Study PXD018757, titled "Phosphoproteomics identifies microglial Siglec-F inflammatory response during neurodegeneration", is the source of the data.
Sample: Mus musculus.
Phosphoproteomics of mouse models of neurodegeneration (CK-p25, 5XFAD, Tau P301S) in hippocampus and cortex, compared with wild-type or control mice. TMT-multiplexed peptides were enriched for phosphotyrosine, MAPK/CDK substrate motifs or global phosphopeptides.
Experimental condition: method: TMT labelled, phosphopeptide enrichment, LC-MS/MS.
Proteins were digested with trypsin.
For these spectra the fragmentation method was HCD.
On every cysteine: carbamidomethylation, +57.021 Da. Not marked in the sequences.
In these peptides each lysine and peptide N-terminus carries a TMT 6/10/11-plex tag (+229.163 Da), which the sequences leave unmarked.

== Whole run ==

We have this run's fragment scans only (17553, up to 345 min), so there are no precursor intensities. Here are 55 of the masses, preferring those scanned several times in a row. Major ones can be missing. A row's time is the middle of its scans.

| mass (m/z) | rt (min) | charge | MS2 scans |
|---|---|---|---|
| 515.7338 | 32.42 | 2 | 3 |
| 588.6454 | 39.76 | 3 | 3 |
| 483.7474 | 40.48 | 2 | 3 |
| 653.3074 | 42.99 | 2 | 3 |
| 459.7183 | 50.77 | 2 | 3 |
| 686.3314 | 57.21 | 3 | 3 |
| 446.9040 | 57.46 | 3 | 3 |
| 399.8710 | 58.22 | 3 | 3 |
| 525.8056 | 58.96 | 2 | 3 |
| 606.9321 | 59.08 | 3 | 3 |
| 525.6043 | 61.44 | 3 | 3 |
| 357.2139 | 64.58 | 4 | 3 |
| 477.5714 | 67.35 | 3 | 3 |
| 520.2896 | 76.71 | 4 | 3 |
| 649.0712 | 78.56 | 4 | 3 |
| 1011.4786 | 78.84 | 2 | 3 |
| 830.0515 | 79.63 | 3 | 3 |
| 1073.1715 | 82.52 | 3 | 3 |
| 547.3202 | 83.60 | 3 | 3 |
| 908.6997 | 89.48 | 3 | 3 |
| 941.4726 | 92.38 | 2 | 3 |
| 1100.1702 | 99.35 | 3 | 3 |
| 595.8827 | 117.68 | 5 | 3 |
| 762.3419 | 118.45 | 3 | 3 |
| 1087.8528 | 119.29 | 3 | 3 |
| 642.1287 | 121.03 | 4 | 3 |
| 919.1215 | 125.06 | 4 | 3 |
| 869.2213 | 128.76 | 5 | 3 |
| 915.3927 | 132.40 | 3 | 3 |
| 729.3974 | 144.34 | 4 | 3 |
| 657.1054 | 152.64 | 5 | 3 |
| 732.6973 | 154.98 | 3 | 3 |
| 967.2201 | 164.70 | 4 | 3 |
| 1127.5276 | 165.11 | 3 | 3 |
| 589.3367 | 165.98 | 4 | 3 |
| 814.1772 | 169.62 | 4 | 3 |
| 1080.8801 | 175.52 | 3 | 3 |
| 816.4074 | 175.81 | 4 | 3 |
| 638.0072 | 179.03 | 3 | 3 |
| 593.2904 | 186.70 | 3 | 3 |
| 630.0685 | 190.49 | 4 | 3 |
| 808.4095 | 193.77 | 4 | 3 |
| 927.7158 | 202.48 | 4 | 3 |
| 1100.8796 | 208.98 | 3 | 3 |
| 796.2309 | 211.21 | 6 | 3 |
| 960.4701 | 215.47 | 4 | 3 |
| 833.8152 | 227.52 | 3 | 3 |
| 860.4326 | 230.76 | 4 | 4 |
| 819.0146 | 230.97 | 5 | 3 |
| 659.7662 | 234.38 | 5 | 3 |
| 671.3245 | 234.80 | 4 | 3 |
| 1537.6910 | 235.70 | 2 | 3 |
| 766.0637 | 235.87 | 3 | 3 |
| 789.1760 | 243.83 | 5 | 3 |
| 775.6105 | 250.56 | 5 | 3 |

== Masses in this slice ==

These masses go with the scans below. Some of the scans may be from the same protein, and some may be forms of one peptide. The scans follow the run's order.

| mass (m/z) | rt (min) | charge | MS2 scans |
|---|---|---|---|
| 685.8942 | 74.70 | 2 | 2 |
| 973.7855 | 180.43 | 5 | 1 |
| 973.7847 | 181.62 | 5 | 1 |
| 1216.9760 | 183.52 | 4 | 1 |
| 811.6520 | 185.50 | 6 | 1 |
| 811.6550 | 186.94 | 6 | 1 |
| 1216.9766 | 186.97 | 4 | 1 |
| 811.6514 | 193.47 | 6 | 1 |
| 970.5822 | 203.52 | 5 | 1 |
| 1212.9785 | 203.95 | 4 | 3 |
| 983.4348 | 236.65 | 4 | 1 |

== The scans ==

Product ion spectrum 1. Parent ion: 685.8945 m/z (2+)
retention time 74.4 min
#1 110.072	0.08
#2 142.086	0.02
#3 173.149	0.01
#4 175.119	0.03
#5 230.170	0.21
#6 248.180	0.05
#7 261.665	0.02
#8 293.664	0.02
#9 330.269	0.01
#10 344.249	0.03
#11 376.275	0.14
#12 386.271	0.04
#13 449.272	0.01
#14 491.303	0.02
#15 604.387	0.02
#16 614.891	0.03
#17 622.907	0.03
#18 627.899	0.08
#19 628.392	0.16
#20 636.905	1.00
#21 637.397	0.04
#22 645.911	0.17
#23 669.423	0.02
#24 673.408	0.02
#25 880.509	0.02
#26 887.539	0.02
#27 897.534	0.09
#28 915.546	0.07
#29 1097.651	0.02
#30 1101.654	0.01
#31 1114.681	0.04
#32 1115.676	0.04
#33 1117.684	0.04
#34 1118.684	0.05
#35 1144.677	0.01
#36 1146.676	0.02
Peptide: RTLS[+79.9663]IDK [0.80] or RT[+79.9663]LSIDK [0.10]
Labelled peaks, assuming the first: 230.170 cleaved tag, 376.275 y1, 386.271 b1, 449.272 b6-H3PO4²⁺, 491.303 y2, 604.387 y3, 636.905 precursor-H3PO4²⁺, 669.423 b4-H3PO4, 673.408 y4-H3PO4, 887.539 y6-H3PO4, 897.534 b6-H3PO4

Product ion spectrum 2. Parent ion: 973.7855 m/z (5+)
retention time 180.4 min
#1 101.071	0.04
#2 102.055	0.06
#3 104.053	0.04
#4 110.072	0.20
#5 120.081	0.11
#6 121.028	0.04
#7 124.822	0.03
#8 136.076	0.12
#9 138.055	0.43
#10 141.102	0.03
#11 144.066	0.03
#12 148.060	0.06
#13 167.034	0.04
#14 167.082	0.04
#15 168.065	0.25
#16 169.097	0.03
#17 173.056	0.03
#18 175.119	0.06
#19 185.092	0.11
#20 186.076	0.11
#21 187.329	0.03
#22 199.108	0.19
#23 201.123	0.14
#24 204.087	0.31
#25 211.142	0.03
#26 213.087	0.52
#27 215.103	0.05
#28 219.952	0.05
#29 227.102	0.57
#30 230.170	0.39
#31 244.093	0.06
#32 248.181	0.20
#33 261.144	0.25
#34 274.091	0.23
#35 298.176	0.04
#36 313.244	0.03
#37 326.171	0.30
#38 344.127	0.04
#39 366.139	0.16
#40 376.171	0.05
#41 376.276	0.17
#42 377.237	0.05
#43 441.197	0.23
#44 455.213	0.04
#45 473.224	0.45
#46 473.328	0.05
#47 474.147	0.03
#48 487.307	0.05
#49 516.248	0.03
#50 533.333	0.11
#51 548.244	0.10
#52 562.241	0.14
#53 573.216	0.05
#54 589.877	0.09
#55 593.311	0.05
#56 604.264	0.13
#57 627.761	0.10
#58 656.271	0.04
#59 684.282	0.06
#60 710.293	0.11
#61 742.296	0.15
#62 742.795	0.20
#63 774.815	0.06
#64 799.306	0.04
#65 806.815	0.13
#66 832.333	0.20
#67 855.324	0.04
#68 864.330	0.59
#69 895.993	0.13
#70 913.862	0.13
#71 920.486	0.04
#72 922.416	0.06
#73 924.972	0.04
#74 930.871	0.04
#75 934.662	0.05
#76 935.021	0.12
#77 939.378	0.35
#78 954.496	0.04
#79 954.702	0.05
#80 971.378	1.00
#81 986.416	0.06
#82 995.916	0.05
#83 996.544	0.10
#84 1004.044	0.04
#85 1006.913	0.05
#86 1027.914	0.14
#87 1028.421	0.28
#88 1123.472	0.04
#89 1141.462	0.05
Peptide: FSEM[+15.9949]MDHMGGDEDVDLPEVDGADDDS[+79.9663]QDS[+79.9663]DDEKMPDLE [0.50] or FSEMM[+15.9949]DHMGGDEDVDLPEVDGADDDS[+79.9663]QDS[+79.9663]DDEKMPDLE [0.35]
Labelled peaks, assuming the first: 101.071 imm(Q), 102.055 imm(E), 104.053 imm(M), 110.072 imm(H), 120.081 imm(F), 148.060 y1, 230.170 cleaved tag, 244.093 int. DGA, 261.144 y2, 326.171 int. DLP, 344.127 int. MPD, 376.171 y3, 377.237 b1, 441.197 int. PEVD, 455.213 y4-H2O, 473.224 y4, 562.241 b7²⁺, 593.311 b3, 604.264 y5, 627.761 b8²⁺, 656.271 b9²⁺, 742.296 b11²⁺, 742.795 b11²⁺ isotope, 806.815 b12²⁺, 855.324 b13-H2O²⁺, 864.330 b13²⁺, 913.862 b14²⁺, 922.416 b6-CH4SO, 971.378 b15²⁺, 986.416 b6, 1027.914 b16²⁺, 1028.421 b16²⁺ isotope, 1123.472 b7

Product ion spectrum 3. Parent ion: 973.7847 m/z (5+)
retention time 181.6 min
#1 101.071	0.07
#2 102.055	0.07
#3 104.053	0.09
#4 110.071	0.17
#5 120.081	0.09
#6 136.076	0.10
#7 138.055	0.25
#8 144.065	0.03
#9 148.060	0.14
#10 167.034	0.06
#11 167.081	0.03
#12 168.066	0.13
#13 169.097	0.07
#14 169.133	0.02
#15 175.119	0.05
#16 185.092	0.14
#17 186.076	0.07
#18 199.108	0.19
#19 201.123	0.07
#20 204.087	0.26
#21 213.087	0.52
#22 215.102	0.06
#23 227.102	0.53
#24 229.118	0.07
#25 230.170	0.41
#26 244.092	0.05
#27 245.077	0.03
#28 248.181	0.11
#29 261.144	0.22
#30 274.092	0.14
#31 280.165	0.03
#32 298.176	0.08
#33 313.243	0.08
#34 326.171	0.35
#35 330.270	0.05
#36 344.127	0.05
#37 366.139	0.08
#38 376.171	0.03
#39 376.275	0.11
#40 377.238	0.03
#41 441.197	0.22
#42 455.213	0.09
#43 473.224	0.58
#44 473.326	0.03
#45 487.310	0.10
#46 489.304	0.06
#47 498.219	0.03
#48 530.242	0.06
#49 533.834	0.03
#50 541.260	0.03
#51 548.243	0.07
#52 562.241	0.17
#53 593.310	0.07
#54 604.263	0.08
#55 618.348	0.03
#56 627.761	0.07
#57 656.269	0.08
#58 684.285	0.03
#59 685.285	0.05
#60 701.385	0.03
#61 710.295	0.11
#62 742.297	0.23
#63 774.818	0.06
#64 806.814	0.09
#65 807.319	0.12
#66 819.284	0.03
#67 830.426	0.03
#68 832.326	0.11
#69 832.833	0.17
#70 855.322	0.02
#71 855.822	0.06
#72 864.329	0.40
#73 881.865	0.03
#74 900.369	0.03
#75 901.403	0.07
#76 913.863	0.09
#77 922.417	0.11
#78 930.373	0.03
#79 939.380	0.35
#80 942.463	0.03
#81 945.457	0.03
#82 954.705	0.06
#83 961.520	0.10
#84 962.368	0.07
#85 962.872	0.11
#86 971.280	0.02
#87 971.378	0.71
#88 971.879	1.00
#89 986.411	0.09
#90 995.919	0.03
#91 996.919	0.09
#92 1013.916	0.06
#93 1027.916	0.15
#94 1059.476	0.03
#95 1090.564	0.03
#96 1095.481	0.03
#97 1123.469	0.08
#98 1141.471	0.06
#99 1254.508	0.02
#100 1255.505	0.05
Peptide: FSEM[+15.9949]MDHMGGDEDVDLPEVDGADDDS[+79.9663]QDS[+79.9663]DDEKMPDLE [0.55] or FSEMM[+15.9949]DHMGGDEDVDLPEVDGADDDS[+79.9663]QDS[+79.9663]DDEKMPDLE [0.40]
Labelled peaks, assuming the first: 101.071 imm(Q), 102.055 imm(E), 104.053 imm(M), 110.071 imm(H), 120.081 imm(F), 148.060 y1, 230.170 cleaved tag, 244.092 int. DGA, 261.144 y2, 326.171 int. DLP, 344.127 int. MPD, 376.171 y3, 377.238 b1, 441.197 int. PEVD, 455.213 y4-H2O, 473.224 y4, 498.219 int. PEVDG, 562.241 b7²⁺, 593.310 b3, 604.263 y5, 618.348 int. EKM, 627.761 b8²⁺, 656.269 b9²⁺, 701.385 int. KMPD, 742.297 b11²⁺, 806.814 b12²⁺, 807.319 b12²⁺ isotope, 855.322 b13-H2O²⁺, 864.329 b13²⁺, 900.369 y13-H3PO4²⁺, 913.863 b14²⁺, 922.417 b6-CH4SO, 961.520 y6, 962.368 b15-H2O²⁺, 962.872 b15-H2O²⁺ isotope, 971.378 b15²⁺, 971.879 b15²⁺ isotope, 986.411 b6, 1027.916 b16²⁺, 1059.476 b7-CH4SO, 1090.564 y7, 1095.481 a7, 1123.469 b7, 1254.508 b8

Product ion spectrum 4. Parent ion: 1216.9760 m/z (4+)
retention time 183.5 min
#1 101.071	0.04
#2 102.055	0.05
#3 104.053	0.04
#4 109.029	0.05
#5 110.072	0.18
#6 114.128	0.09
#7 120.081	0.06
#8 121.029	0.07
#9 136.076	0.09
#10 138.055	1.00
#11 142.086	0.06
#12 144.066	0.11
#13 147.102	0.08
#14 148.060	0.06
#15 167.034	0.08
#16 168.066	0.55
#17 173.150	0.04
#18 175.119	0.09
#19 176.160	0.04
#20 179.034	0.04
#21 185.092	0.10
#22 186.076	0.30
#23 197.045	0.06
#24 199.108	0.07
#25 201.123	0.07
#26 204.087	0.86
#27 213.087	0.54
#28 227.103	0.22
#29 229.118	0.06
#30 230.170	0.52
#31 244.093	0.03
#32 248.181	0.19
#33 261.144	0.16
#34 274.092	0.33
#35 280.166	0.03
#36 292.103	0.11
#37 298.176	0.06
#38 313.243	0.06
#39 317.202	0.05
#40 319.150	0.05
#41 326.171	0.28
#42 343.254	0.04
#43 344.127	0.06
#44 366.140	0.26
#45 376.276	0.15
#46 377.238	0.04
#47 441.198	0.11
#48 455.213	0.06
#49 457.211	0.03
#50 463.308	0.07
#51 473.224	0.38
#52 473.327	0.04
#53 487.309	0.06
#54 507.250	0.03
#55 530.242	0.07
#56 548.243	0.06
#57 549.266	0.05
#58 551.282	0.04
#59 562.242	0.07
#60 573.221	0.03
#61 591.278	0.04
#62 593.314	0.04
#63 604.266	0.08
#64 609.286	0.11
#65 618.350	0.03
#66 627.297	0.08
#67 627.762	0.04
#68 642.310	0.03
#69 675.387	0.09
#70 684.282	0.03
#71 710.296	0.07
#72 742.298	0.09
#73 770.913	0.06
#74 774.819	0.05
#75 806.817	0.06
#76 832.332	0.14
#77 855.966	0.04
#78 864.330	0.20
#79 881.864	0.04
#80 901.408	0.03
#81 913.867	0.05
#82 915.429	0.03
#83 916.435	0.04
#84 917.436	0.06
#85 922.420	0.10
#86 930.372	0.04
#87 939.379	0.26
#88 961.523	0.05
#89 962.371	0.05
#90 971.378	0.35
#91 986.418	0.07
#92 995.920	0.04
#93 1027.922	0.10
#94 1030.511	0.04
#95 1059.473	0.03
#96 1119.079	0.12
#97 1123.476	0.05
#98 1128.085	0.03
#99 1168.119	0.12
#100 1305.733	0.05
Peptide: FSEM[+15.9949]MDHMGGDEDVDLPEVDGADDDS[+79.9663]QDS[+79.9663]DDEKMPDLE [0.50] or FSEMM[+15.9949]DHMGGDEDVDLPEVDGADDDS[+79.9663]QDS[+79.9663]DDEKMPDLE [0.40]
Labelled peaks, assuming the first: 101.071 imm(Q), 102.055 imm(E), 104.053 imm(M), 110.072 imm(H), 120.081 imm(F), 148.060 y1, 230.170 cleaved tag, 261.144 y2, 377.238 b1, 455.213 y4-H2O, 473.224 y4, 562.242 b7²⁺, 593.314 b3, 604.266 y5, 627.762 b8²⁺, 742.298 b11²⁺, 806.817 b12²⁺, 864.330 b13²⁺, 913.867 b14²⁺, 922.420 b6-CH4SO, 961.523 y6, 962.371 b15-H2O²⁺, 971.378 b15²⁺, 986.418 b6, 1027.922 b16²⁺, 1059.473 b7-CH4SO, 1123.476 b7

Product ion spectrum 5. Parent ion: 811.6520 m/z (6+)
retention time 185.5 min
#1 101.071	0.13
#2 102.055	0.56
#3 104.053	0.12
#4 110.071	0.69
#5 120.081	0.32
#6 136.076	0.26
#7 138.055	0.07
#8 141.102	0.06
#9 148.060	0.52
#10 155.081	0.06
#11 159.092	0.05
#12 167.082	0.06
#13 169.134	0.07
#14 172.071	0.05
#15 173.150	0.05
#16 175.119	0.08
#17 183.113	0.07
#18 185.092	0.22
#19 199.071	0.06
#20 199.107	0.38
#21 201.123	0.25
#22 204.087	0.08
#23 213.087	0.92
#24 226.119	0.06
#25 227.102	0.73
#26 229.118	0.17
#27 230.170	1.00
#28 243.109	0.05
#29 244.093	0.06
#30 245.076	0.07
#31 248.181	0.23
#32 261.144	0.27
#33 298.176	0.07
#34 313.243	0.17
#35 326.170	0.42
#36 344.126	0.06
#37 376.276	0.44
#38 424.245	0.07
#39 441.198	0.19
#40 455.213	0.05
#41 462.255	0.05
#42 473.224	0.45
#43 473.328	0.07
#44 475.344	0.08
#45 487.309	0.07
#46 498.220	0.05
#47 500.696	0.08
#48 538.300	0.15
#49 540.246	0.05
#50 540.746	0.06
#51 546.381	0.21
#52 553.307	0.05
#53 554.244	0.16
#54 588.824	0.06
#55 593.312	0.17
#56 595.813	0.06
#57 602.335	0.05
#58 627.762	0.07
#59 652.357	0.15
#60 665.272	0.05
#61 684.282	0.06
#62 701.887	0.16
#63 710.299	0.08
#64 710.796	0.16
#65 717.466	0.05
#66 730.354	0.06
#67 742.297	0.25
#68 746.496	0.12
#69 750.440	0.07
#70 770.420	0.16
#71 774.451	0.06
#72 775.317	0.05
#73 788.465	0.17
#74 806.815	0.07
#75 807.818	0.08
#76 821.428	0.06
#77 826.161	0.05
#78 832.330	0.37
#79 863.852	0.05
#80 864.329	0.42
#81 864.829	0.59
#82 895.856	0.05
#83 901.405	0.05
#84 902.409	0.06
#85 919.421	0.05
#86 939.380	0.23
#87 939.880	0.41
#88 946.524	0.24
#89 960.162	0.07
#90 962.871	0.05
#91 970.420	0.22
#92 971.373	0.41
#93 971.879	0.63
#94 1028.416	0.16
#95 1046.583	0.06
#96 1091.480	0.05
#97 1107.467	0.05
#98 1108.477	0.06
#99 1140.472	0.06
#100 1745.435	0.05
Peptide: FSEMMDHM[+15.9949]GGDEDVDLPEVDGADDDS[+79.9663]QDS[+79.9663]DDEKMPDLE [0.90]
Labelled peaks: 101.071 imm(Q), 102.055 imm(E), 104.053 imm(M), 110.071 imm(H), 120.081 imm(F), 148.060 y1, 230.170 cleaved tag, 244.093 int. DGA, 261.144 y2, 326.170 int. DLP, 344.126 int. MPD, 441.198 int. PEVD, 455.213 y4-H2O, 473.224 y4, 498.220 int. PEVDG, 554.244 b7²⁺, 593.312 b3, 602.335 int. DEK, 627.762 b8²⁺, 742.297 b11²⁺, 806.815 b12²⁺, 864.329 b13²⁺, 864.829 b13²⁺ isotope, 970.420 b6, 971.373 b15²⁺, 971.879 b15²⁺ isotope

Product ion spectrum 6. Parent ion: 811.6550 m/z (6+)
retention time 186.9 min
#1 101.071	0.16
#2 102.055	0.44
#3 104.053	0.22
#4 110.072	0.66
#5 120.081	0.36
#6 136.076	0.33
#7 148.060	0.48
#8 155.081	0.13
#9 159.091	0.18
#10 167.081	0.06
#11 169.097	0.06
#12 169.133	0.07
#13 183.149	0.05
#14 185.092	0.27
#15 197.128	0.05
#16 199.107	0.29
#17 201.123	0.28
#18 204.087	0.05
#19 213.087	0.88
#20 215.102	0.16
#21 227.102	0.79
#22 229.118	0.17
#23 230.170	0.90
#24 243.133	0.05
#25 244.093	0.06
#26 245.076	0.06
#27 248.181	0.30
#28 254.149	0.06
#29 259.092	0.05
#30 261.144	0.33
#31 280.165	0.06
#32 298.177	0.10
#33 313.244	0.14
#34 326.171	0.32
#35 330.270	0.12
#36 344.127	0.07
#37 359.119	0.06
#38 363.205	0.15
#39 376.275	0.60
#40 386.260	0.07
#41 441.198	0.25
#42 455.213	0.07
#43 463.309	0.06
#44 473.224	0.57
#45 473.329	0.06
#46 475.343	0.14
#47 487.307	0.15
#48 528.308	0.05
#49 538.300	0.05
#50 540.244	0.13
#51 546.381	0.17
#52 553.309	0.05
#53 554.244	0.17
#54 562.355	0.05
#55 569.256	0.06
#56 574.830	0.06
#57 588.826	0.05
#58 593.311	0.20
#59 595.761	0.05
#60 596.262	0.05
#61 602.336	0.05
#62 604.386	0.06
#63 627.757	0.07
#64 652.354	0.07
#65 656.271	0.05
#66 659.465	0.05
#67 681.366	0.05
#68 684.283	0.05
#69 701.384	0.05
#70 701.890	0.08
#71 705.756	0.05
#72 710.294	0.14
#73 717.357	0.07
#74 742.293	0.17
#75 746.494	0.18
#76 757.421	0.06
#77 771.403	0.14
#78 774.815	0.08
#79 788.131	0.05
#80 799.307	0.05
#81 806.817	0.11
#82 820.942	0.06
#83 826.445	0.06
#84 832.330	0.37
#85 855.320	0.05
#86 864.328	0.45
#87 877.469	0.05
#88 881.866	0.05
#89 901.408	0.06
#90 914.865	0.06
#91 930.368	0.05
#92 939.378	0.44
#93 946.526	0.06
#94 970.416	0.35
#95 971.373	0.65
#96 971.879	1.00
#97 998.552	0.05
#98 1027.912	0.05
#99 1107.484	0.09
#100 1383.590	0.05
Same precursor as scan 5. Shared peaks include that scan's b8²⁺, b11²⁺, b12²⁺, b13²⁺, b15²⁺, y1, y2 and y4.
Peptide: FSEMMDHM[+15.9949]GGDEDVDLPEVDGADDDS[+79.9663]QDS[+79.9663]DDEKMPDLE [0.90]
Labelled peaks: 101.071 imm(Q), 102.055 imm(E), 104.053 imm(M), 110.072 imm(H), 120.081 imm(F), 148.060 y1, 230.170 cleaved tag, 243.133 y2-H2O, 244.093 int. DGA, 261.144 y2, 326.171 int. DLP, 344.127 int. MPD, 359.119 int. GGDE, 441.198 int. PEVD, 455.213 y4-H2O, 473.224 y4, 554.244 b7²⁺, 569.256 int. PEVDGA, 593.311 b3, 602.336 int. DEK, 627.757 b8²⁺, 656.271 b9²⁺, 701.384 int. KMPD, 717.357 int. DDEK, 742.293 b11²⁺, 806.817 b12²⁺, 855.320 b13-H2O²⁺, 864.328 b13²⁺, 970.416 b6, 971.373 b15²⁺, 971.879 b15²⁺ isotope, 1027.912 b16²⁺, 1107.484 b7

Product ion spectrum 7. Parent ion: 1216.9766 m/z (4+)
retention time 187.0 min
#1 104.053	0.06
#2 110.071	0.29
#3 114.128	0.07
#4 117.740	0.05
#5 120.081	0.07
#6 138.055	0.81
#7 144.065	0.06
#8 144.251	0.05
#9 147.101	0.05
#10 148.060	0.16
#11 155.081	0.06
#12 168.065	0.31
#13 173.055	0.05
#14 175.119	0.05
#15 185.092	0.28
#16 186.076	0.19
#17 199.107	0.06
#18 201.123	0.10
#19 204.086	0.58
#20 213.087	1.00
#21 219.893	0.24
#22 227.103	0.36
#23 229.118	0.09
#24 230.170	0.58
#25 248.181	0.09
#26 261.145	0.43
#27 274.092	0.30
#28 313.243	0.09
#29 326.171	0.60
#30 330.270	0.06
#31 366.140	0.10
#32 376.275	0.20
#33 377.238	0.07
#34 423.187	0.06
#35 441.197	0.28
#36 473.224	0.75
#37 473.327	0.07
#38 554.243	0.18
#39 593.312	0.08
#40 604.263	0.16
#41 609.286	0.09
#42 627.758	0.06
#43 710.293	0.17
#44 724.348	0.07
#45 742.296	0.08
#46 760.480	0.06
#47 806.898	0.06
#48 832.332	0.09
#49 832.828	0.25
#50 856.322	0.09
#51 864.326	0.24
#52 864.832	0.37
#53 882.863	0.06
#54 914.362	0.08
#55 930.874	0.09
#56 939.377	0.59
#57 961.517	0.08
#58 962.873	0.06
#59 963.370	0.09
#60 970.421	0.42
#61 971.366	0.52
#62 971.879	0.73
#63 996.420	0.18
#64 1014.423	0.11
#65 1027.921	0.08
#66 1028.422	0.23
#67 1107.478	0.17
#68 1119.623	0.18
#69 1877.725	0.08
Same neutral mass as scan 5, in a different charge state. The peaks in common include that scan's b6, b7²⁺, b8²⁺, b11²⁺, b13²⁺, y1, y2 and y4.
Peptide: FSEMMDHM[+15.9949]GGDEDVDLPEVDGADDDS[+79.9663]QDS[+79.9663]DDEKMPDLE [0.90]
Labelled peaks: 104.053 imm(M), 110.071 imm(H), 120.081 imm(F), 148.060 y1, 230.170 cleaved tag, 261.145 y2, 326.171 int. DLP, 377.238 b1, 441.197 int. PEVD, 473.224 y4, 554.243 b7²⁺, 593.312 b3, 604.263 y5, 627.758 b8²⁺, 724.348 b4, 742.296 b11²⁺, 864.326 b13²⁺, 864.832 b13²⁺ isotope, 961.517 y6, 970.421 b6, 1027.921 b16²⁺, 1107.478 b7

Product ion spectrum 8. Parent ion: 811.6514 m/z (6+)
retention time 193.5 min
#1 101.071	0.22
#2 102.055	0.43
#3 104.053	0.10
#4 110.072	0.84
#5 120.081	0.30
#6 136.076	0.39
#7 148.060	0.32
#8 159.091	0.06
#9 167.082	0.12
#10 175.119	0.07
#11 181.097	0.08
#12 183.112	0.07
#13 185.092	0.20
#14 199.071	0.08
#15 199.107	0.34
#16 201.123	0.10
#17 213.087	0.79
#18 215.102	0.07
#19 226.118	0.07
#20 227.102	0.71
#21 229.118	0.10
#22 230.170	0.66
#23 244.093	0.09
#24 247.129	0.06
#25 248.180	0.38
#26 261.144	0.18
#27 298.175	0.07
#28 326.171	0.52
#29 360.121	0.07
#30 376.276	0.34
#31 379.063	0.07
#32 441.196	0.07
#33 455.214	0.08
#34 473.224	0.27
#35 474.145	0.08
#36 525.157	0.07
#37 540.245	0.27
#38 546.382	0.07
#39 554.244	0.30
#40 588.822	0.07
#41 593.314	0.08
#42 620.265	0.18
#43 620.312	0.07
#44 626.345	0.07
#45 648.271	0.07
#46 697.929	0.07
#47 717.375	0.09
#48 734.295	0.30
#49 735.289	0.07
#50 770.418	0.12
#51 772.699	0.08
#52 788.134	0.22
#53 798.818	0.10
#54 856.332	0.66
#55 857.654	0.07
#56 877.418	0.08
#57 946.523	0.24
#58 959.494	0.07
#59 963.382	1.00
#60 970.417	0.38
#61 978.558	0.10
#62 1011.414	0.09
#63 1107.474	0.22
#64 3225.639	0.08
Same precursor as scan 5, but 8 min later. A modification may sit on another residue here, which would move the fragments between the two sites. Shared peaks include that scan's b3, b6, b7²⁺, y1, y2 and y4.
Peptide: FSEMMDHMGGDEDVDLPEVDGADDDS[+79.9663]QDS[+79.9663]DDEKM[+15.9949]PDLE [0.90]
Labelled peaks: 101.071 imm(Q), 102.055 imm(E), 104.053 imm(M), 110.072 imm(H), 120.081 imm(F), 148.060 y1, 230.170 cleaved tag, 244.093 int. DGA, 261.144 y2, 326.171 int. DLP, 360.121 int. M[+15.9949]PD, 441.196 int. PEVD, 455.214 y4-H2O, 473.224 y4, 554.244 b7²⁺, 593.314 b3, 620.265 y5, 648.271 b9²⁺, 717.375 int. KM[+15.9949]PD, 734.295 b11²⁺, 798.818 b12²⁺, 856.332 b13²⁺, 959.494 y6-H2O, 963.382 b15²⁺, 970.417 b6, 1107.474 b7

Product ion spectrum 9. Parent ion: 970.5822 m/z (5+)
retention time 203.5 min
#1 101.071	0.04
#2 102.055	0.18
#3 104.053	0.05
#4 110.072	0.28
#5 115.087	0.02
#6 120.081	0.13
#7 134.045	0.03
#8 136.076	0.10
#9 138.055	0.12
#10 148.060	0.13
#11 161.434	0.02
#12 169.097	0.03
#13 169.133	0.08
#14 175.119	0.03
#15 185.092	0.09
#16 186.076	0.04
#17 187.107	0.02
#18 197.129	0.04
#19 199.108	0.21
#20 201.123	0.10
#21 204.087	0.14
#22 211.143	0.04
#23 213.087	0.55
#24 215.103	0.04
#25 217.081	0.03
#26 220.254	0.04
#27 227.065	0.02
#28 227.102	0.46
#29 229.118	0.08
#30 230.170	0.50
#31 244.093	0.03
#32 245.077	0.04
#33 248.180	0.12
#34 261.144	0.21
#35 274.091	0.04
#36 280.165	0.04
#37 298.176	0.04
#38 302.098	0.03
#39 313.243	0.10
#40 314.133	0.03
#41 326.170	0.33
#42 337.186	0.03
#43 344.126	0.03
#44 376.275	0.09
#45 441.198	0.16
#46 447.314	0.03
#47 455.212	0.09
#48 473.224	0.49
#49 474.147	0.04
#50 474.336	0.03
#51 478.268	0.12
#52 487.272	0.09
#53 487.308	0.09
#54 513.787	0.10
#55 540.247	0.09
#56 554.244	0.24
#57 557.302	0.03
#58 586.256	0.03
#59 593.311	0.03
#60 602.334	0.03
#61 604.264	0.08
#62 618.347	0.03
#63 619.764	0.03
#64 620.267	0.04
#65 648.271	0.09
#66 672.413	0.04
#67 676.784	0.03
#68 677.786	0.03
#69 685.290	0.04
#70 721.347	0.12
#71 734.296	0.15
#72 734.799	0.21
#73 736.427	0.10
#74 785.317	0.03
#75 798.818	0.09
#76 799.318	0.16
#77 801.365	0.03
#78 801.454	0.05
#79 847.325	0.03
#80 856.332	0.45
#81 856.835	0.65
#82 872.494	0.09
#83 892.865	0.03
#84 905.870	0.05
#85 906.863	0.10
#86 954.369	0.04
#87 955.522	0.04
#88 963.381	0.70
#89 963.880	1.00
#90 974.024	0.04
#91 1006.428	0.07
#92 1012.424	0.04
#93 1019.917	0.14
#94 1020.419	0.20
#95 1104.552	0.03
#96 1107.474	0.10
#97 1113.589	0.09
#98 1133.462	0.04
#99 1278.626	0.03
Compared with scan 8, the neutral mass is about 15.99 Da lighter. The peaks in common include scan 8's b9²⁺, b11²⁺, b12²⁺, b13²⁺, b15²⁺, y1, y2 and y4. Moved by the same mass: that scan's y5 to 604.264.
Peptide: FSEMMDHMGGDEDVDLPEVDGADDDS[+79.9663]QDS[+79.9663]DDEKMPDLE [0.90]
Labelled peaks: 101.071 imm(Q), 102.055 imm(E), 104.053 imm(M), 110.072 imm(H), 120.081 imm(F), 148.060 y1, 230.170 cleaved tag, 244.093 int. DGA, 261.144 y2, 302.098 int. GDE, 326.170 int. DLP, 344.126 int. MPD, 441.198 int. PEVD, 455.212 y4-H2O, 473.224 y4, 554.244 b7²⁺, 586.256 y5-H2O, 593.311 b3, 602.334 int. DEK, 604.264 y5, 618.347 int. EKM, 619.764 b8²⁺, 620.267 b8²⁺ isotope, 648.271 b9²⁺, 676.784 b10²⁺, 734.296 b11²⁺, 734.799 b11²⁺ isotope, 798.818 b12²⁺, 799.318 b12²⁺ isotope, 847.325 b13-H2O²⁺, 856.332 b13²⁺, 856.835 b13²⁺ isotope, 905.870 b14²⁺, 954.369 b15-H2O²⁺, 963.381 b15²⁺, 963.880 b15²⁺ isotope, 1019.917 b16²⁺, 1020.419 b16²⁺ isotope, 1107.474 b7

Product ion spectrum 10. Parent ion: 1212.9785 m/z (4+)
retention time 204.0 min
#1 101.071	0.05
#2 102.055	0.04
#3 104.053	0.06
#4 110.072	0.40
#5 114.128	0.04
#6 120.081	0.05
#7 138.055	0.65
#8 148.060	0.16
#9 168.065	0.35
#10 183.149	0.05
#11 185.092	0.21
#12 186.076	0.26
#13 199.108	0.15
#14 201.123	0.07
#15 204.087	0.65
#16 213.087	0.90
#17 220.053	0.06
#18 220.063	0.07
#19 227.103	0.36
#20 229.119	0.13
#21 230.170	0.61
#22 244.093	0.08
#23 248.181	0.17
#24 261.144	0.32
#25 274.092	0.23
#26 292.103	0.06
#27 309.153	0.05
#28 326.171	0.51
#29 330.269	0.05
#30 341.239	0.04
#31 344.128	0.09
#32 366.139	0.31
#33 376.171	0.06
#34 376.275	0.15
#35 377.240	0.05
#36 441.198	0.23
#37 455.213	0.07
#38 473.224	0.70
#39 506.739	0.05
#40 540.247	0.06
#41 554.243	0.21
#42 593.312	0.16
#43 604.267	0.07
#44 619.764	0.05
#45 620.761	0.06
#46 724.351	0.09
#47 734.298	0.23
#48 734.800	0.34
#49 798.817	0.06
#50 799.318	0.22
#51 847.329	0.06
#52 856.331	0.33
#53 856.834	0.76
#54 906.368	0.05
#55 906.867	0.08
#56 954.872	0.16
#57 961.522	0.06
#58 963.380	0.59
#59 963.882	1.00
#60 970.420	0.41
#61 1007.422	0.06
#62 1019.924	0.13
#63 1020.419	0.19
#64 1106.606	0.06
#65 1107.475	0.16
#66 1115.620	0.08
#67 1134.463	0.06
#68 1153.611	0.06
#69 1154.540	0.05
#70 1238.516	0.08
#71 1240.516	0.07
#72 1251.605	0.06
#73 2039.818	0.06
Same neutral mass as scan 9, in a different charge state and at about the same time. Shared peaks include that scan's b12²⁺, b13²⁺, b15²⁺, b16²⁺, y1, y2, y4 and y5.
Peptide: FSEMMDHMGGDEDVDLPEVDGADDDS[+79.9663]QDS[+79.9663]DDEKMPDLE [0.90]
Labelled peaks: 101.071 imm(Q), 102.055 imm(E), 104.053 imm(M), 110.072 imm(H), 120.081 imm(F), 148.060 y1, 230.170 cleaved tag, 244.093 int. DGA, 261.144 y2, 326.171 int. DLP, 344.128 int. MPD, 376.171 y3, 377.240 b1, 441.198 int. PEVD, 455.213 y4-H2O, 473.224 y4, 554.243 b7²⁺, 593.312 b3, 604.267 y5, 619.764 b8²⁺, 724.351 b4, 734.298 b11²⁺, 734.800 b11²⁺ isotope, 798.817 b12²⁺, 847.329 b13-H2O²⁺, 856.331 b13²⁺, 961.522 y6, 963.380 b15²⁺, 963.882 b15²⁺ isotope, 970.420 b6, 1019.924 b16²⁺, 1020.419 b16²⁺ isotope, 1107.475 b7, 1238.516 b8

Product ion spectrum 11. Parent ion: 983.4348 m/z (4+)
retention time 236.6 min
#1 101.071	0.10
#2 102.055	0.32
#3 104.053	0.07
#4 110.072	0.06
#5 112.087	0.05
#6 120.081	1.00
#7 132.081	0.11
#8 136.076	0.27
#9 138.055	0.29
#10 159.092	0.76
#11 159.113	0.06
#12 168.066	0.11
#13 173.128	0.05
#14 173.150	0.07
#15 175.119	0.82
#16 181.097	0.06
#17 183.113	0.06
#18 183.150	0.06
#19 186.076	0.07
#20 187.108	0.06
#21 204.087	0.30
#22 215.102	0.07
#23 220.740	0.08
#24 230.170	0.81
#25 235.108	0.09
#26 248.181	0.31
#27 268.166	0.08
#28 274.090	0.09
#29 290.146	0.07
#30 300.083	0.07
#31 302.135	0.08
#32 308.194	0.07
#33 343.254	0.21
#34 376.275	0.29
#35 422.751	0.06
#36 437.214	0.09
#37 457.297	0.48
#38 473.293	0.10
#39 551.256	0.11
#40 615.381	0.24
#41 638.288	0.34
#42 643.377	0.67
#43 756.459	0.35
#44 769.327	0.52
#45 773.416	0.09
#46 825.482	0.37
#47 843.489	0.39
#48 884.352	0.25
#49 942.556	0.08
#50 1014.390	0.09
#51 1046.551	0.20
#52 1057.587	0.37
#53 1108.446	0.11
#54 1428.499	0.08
Peptide: LNWLSVDFNNWKDWEDDS[+79.9663]DEDMSNFDR [0.99]
Labelled peaks: 102.055 imm(E), 104.053 imm(M), 112.087 imm(R-NH3), 120.081 imm(F), 159.092 imm(W), 159.113 int. SV-CO, 175.119 y1, 187.108 int. SV, 215.102 int. VD, 230.170 cleaved tag, 290.146 y2, 302.135 int. SVD, 343.254 b1, 437.214 y3, 457.297 b2, 473.293 int. KD, 551.256 y4, 615.381 a3, 638.288 y5, 643.377 b3, 756.459 b4, 769.327 y6, 773.416 int. NWKD, 825.482 b5-H2O, 843.489 b5, 884.352 y7, 942.556 b6, 1057.587 b7

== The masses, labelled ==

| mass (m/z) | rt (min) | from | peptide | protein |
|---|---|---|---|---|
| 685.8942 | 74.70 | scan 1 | RTLS[+79.9663]IDK (site uncertain) | Pfkl (or a close relative) |
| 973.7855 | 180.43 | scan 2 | FSEM[+15.9949]MDHMGGDEDVDLPEVDGADDDS[+79.9663]QDS[+79.9663]DDEKMPDLE (site uncertain) | Ptges3 |
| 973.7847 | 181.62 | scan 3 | FSEM[+15.9949]MDHMGGDEDVDLPEVDGADDDS[+79.9663]QDS[+79.9663]DDEKMPDLE (site uncertain) | Ptges3 |
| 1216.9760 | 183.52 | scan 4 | FSEM[+15.9949]MDHMGGDEDVDLPEVDGADDDS[+79.9663]QDS[+79.9663]DDEKMPDLE (site uncertain) | Ptges3 |
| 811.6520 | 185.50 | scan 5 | FSEMMDHM[+15.9949]GGDEDVDLPEVDGADDDS[+79.9663]QDS[+79.9663]DDEKMPDLE | Ptges3 |
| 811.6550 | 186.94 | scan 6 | FSEMMDHM[+15.9949]GGDEDVDLPEVDGADDDS[+79.9663]QDS[+79.9663]DDEKMPDLE | Ptges3 |
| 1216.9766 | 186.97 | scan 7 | FSEMMDHM[+15.9949]GGDEDVDLPEVDGADDDS[+79.9663]QDS[+79.9663]DDEKMPDLE | Ptges3 |
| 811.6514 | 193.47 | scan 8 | FSEMMDHMGGDEDVDLPEVDGADDDS[+79.9663]QDS[+79.9663]DDEKM[+15.9949]PDLE | Ptges3 |
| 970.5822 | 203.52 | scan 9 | FSEMMDHMGGDEDVDLPEVDGADDDS[+79.9663]QDS[+79.9663]DDEKMPDLE | Ptges3 |
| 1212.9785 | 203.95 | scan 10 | FSEMMDHMGGDEDVDLPEVDGADDDS[+79.9663]QDS[+79.9663]DDEKMPDLE | Ptges3 |
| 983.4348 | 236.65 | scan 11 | LNWLSVDFNNWKDWEDDS[+79.9663]DEDMSNFDR | Ptges3 |

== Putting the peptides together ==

- Scans 2, 3, 4, 5, 6, 7, 8, 9, 10 and 11: 2 peptides of Prostaglandin E synthase 3 (Ptges3, Q9R0Q7). These scans cover residues 96-160 of its 160 residues.